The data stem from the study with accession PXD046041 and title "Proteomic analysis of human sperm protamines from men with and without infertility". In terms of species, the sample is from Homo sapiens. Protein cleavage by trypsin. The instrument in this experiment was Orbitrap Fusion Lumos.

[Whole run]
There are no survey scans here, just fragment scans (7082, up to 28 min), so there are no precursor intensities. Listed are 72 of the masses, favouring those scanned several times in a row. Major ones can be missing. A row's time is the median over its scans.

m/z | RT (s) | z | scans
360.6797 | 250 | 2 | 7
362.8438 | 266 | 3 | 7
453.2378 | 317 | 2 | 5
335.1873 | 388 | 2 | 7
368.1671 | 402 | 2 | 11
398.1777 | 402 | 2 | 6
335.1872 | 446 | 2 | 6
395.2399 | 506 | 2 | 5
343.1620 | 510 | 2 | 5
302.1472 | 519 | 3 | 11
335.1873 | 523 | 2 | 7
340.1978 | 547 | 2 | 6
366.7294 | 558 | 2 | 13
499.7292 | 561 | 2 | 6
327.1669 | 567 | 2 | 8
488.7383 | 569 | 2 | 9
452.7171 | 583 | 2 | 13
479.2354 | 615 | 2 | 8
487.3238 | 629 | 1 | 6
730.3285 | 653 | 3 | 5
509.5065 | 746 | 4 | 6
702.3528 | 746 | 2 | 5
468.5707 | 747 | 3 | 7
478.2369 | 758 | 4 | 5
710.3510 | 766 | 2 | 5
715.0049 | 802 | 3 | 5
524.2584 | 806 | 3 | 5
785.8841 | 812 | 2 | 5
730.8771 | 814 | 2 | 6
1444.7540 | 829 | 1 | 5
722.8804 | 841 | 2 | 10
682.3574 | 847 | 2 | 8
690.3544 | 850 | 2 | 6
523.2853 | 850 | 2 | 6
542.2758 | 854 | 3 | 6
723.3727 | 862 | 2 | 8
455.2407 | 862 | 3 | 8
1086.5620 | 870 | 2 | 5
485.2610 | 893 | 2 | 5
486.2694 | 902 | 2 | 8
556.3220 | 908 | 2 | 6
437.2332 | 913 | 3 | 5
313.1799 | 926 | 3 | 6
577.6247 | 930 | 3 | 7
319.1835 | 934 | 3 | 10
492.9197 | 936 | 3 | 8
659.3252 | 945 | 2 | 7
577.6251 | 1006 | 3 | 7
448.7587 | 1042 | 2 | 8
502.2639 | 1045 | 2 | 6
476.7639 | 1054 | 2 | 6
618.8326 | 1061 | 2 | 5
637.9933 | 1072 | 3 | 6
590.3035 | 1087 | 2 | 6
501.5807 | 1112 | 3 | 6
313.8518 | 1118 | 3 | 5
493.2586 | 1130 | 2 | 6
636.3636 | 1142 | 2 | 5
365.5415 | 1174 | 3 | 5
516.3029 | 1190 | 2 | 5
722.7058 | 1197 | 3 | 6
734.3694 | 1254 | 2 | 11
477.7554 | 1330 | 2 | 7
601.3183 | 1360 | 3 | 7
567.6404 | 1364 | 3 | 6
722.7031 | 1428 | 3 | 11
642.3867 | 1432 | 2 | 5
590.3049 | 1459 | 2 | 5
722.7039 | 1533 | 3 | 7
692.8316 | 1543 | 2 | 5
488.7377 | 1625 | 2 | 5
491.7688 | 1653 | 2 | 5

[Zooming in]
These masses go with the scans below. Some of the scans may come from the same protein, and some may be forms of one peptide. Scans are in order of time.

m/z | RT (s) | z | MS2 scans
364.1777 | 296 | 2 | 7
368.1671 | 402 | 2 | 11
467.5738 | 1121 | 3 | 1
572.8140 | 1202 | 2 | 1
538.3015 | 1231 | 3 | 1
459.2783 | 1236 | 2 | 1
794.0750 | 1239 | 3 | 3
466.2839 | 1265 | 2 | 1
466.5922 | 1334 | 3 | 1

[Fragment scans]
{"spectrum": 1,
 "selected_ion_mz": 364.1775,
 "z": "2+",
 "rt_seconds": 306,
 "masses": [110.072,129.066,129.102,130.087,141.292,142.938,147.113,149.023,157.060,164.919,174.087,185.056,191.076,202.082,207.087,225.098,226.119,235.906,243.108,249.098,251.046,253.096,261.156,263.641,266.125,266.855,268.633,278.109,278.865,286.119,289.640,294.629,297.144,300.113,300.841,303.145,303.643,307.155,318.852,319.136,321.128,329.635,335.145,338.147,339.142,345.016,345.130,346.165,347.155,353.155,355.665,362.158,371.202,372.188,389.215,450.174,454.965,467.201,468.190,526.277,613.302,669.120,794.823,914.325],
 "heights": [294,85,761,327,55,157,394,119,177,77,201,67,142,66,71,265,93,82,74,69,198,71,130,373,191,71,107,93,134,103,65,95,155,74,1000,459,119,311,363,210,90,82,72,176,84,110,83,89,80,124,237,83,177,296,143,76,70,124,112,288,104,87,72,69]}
Matched peaks: y1 (147.113), y2 (261.156), y4 (389.215), y5 (526.277), y5²⁺ (263.641), y6 (613.302), y6²⁺ (307.155), b3 (202.082), b4 (339.142), b6 (467.201), y1-H2O (129.102), y1-NH3 (130.087), y4-H2O (371.202), y4-NH3 (372.188), b4-H2O (321.128), b6-H2O²⁺ (225.098), a3 (174.087), p-NH3²⁺ (355.665), internal-AGN (243.108), internal-HAG (266.125), internal-GSHA (353.155), imm(H) (110.072)
Candidate sequences:
* GGSHAGNK (near certain)
From: Alpha-enolase (ENO1, P06733) (or a close relative)

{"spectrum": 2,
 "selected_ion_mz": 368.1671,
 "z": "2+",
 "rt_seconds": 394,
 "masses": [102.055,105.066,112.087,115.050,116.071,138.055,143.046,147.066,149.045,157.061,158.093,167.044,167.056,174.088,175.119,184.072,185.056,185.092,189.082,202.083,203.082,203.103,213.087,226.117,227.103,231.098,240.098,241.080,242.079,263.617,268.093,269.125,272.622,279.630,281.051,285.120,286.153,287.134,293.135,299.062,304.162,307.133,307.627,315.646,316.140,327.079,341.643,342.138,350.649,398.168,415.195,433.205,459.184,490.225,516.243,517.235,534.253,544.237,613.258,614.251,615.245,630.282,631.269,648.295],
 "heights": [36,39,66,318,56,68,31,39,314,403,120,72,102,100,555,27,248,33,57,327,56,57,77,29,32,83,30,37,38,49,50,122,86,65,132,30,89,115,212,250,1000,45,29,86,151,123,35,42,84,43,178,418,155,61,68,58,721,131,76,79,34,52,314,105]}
Matched peaks: no ion series assigned
Candidate sequences: not identified

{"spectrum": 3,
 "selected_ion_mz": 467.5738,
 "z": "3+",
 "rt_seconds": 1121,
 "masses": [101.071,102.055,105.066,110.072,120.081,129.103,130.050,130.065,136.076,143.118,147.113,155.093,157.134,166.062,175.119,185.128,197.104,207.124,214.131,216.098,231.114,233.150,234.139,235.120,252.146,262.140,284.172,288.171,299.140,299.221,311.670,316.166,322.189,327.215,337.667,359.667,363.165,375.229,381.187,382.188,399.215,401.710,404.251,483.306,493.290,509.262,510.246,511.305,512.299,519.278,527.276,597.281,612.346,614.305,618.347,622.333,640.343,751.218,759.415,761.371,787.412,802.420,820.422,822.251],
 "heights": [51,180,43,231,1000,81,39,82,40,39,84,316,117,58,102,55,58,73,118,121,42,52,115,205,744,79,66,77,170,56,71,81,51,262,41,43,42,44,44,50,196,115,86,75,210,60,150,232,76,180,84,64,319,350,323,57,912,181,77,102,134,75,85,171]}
Matched peaks: y1 (147.113), y2 (284.172), y5 (640.343), y6 (787.412), y1-H2O (129.103), y3-H2O (381.187), y5-H2O (622.333), y5-H2O²⁺ (311.670), imm(Q) (101.071), imm(E) (102.055), imm(H) (110.072), imm(F) (120.081)
Candidate sequences:
* DELQKFLQDHK (long shot)
From: Microtubule-actin cross-linking factor 1, isoforms 1/2/3/4/5 (MACF1, Q9UPN3), if the peptide is right

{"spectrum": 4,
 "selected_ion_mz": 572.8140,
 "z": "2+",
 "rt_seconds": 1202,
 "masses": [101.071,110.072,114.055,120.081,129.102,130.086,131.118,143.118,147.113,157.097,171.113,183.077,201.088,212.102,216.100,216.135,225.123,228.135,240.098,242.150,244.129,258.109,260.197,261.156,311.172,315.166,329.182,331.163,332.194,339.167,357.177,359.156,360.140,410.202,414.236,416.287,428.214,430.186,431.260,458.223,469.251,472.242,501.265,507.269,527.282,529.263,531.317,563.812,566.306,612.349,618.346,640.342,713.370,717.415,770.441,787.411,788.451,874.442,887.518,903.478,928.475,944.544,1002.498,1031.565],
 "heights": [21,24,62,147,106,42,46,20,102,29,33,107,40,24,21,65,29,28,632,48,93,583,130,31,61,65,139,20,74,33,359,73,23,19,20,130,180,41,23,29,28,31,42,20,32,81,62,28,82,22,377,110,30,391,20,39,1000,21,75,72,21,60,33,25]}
Matched peaks: y1 (147.113), y2 (260.197), y4 (416.287), y5 (531.317), y6 (618.346), y7 (717.415), y8 (788.451), y9 (887.518), y10 (944.544), y11 (1031.565), b1 (114.055), b2 (201.088), b3 (258.109), b4 (357.177), b5 (428.214), b6 (527.282), y1-H2O (129.102), y1-NH3 (130.086), y8-H2O (770.441), b2-H2O (183.077), b3-H2O (240.098), b4-H2O (339.167), b5-H2O (410.202), a4 (329.182), p-H2O²⁺ (563.812), internal-VA-CO (143.118), internal-GV (157.097), internal-VA (171.113), internal-GVA (228.135), internal-SGV (244.129), internal-SGVA (315.166), internal-VSDG (359.156)
Candidate sequences:
* (ac)-ASGVAVSDGVIK (near certain)
From: Cofilin-1 (CFL1, P23528)
Likely also present: GRLPSEFSQFPHGQK (3+), giving y3 (332.194), y4 (469.251), y5 (566.306), b6 (640.342), y6 (713.370), b7 (787.411), b8 (874.442), b9 (1002.498)

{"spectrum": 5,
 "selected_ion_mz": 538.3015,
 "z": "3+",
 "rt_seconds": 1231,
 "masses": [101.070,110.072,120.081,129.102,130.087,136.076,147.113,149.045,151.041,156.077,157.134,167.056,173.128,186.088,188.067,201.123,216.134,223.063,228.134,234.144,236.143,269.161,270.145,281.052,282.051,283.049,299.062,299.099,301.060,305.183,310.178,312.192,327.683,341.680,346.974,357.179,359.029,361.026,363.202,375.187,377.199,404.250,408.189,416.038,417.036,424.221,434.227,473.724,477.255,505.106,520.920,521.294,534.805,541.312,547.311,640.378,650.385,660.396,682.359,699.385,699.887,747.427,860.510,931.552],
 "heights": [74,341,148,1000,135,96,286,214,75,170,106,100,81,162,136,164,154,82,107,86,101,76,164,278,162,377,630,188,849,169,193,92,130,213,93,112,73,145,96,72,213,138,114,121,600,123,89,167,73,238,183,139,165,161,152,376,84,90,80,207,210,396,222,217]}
Matched peaks: y1 (147.113), y3 (305.183), y4 (434.227), y5 (547.311), y6 (660.396), y7 (747.427), y8 (860.510), y9 (931.552), y10²⁺ (534.805), y13²⁺ (699.385), b2 (216.134), b6 (682.359), b6²⁺ (341.680), b7²⁺ (377.199), b9²⁺ (477.255), y1-H2O (129.102), y1-NH3 (130.087), y2-NH3 (201.123), imm(H) (110.072), y13²⁺ 13C (699.887)
Candidate sequences:
* SKDLTHAISILESAK (near certain)
From: Leucine-rich repeat-containing protein 37A (LRRC37A, A6NMS7)

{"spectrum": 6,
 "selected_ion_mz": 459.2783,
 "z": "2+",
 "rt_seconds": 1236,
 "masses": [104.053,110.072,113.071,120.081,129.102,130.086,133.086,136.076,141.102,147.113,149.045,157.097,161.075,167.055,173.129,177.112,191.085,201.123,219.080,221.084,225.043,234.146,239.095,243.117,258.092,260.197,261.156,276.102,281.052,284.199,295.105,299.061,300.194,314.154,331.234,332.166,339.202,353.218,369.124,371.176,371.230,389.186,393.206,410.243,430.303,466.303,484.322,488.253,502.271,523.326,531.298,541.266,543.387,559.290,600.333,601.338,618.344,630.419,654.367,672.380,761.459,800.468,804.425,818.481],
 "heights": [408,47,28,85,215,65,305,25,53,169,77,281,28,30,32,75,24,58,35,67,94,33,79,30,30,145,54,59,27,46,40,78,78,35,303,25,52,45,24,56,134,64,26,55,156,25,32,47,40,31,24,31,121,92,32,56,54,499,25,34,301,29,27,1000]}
Matched peaks: y1 (147.113), y2 (260.197), y3 (331.234), y4 (430.303), y5 (543.387), y6 (630.419), y7 (761.459), y8 (818.481), b2 (157.097), b5 (488.253), y1-NH3 (130.086), y8-H2O (800.468), a2 (129.102), internal-SL-CO (173.129), internal-MS-CO (191.085), internal-SL (201.123), internal-MS (219.080), internal-GMS-H2O (258.092), internal-GMS (276.102), internal-LVA (284.199), internal-SLV (300.194), internal-MSL-H2O (314.154), internal-MSL (332.166), internal-SLVA (371.230), internal-GMSL (389.186), imm(M) (104.053)
Candidate sequences:
* VGMSLVALK (near certain)
From: Histone H1t (H1-6, P22492)

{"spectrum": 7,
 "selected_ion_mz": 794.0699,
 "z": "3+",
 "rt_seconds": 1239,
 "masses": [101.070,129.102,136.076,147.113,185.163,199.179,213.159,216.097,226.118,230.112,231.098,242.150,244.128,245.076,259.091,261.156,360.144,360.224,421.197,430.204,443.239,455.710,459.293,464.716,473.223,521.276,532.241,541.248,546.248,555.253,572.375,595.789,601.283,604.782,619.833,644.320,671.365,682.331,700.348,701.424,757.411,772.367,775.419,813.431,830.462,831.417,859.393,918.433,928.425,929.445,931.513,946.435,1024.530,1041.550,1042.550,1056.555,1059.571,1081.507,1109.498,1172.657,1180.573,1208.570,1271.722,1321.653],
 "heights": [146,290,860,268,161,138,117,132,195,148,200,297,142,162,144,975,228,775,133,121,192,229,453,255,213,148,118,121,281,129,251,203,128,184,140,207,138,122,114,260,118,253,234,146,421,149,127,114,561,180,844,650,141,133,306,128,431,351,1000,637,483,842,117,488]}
Matched peaks: y1 (147.113), y2 (261.156), y3 (360.224), y4 (459.293), y5 (572.375), y6 (701.424), y7 (830.462), y8 (931.513), y9 (1059.571), y10 (1172.657), y11 (1271.722), b4 (443.239), b7 (644.320), b8 (772.367), b9 (859.393), b9²⁺ (430.204), b10 (946.435), b11 (1109.498), b11²⁺ (555.253), b12 (1208.570), b12²⁺ (604.782), b13 (1321.653), y1-H2O (129.102), y2-NH3 (244.128), y7-NH3 (813.431), y9-H2O (1041.550), y9-NH3 (1042.550), y9-H2O²⁺ (521.276), y19-H2O²⁺ (1024.530), b9-H2O²⁺ (421.197), b10-H2O (928.425), b10-H2O²⁺ (464.716), b11-H2O²⁺ (546.248), b12-H2O²⁺ (595.789), a10 (918.433), a11 (1081.507), a12 (1180.573), internal-VL-CO (185.163), internal-VL (213.159), internal-SQ (216.097), internal-TQ (230.112), internal-TE (231.098), internal-LQ (242.150), internal-EE (259.091), internal-TEEL (473.223), imm(Q) (101.070), imm(Y) (136.076)
Candidate sequences:
* GRTQGGSQSSYVLQTEELVVNK (very likely)
From: Semenogelin-2 (SEMG2, Q02383)

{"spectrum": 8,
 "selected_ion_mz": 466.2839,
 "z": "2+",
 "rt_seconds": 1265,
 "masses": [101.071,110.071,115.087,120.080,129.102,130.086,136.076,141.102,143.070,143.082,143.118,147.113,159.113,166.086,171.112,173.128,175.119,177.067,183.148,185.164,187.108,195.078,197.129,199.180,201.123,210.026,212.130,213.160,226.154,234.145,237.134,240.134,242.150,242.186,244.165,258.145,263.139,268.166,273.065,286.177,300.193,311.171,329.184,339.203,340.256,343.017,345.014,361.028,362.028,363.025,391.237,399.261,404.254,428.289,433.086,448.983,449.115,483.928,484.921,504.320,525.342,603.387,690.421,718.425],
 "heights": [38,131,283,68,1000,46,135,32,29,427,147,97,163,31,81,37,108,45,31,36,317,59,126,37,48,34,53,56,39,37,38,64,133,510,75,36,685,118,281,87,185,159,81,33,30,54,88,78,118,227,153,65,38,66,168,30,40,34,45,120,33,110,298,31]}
Matched peaks: y1 (166.086), y2 (263.139), y3 (391.237), y4 (504.320), y5 (603.387), y6 (690.421), b2 (143.082), b3 (242.150), b4 (329.184), b4-H2O (311.171), a2 (115.087), internal-AVS-H2O (240.134), internal-AVS (258.145), internal-VSV-H2O (268.166), internal-VSV (286.177), internal-SVL (300.193), internal-VSVL (399.261), internal-SVLK (428.289), imm(F) (120.080)
Candidate sequences:
* AAVSVLKPF (near certain)
From: Leucine-rich repeat-containing protein 37A (LRRC37A, A6NMS7) (or a close relative)

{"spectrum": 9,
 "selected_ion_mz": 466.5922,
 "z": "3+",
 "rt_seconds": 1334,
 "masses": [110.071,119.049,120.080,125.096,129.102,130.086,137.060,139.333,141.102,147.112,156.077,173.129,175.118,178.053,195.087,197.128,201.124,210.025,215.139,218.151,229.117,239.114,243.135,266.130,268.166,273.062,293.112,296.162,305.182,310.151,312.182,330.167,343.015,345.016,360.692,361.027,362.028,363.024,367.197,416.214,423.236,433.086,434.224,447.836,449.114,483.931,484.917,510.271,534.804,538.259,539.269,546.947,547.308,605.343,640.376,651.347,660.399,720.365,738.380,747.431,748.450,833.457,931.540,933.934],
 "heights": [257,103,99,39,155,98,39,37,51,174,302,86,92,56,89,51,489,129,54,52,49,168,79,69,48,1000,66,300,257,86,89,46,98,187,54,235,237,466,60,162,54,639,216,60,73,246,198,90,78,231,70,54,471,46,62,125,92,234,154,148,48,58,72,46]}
Compared with scan 5, this peptide measures about 215.13 Da lighter. The peaks in common include scan 5's y1, y3, y4, y5, y6, y7, y9 and y10²⁺.
Matched peaks: y1 (147.112), y2 (218.151), y3 (305.182), y4 (434.224), y5 (547.308), y6 (660.399), y7 (747.431), y9 (931.540), y10²⁺ (534.804), b2 (229.117), b3 (330.167), b5 (538.259), b6 (651.347), b7 (738.380), y1-H2O (129.102), y1-NH3 (130.086), y4-H2O (416.214), b7-H2O (720.365), b7-H2O²⁺ (360.692), b8-H2O (833.457), a2 (201.124), internal-THA (310.151), internal-LTHA (423.236), imm(H) (110.071)
Candidate sequences:
* DLTHAISILESAK (near certain)
From: Leucine-rich repeat-containing protein 37A (LRRC37A, A6NMS7) (or a close relative)

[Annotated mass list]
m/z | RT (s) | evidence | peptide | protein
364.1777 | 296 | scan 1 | GGSHAGNK | ENO1 (or a close relative)
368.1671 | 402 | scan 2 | not assigned | -
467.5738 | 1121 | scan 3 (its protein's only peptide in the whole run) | DELQKFLQDHK (only a guess) | MACF1, if the peptide is right (rests on one peptide)
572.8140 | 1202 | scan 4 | (ac)-ASGVAVSDGVIK | CFL1
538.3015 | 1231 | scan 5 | SKDLTHAISILESAK | LRRC37A
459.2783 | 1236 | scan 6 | VGMSLVALK | H1-6
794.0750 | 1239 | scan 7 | GRTQGGSQSSYVLQTEELVVNK | SEMG2
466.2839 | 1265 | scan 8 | AAVSVLKPF | LRRC37A (or a close relative)
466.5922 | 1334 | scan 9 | DLTHAISILESAK | LRRC37A (or a close relative)

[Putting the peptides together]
- Scans 5, 8 and 9: 3 peptides of Leucine-rich repeat-containing protein 37A (LRRC37A, A6NMS7). These scans cover residues 1243-1251 and 1272-1286 of its 1700 residues. 2 of the peptides could also come from a close relative.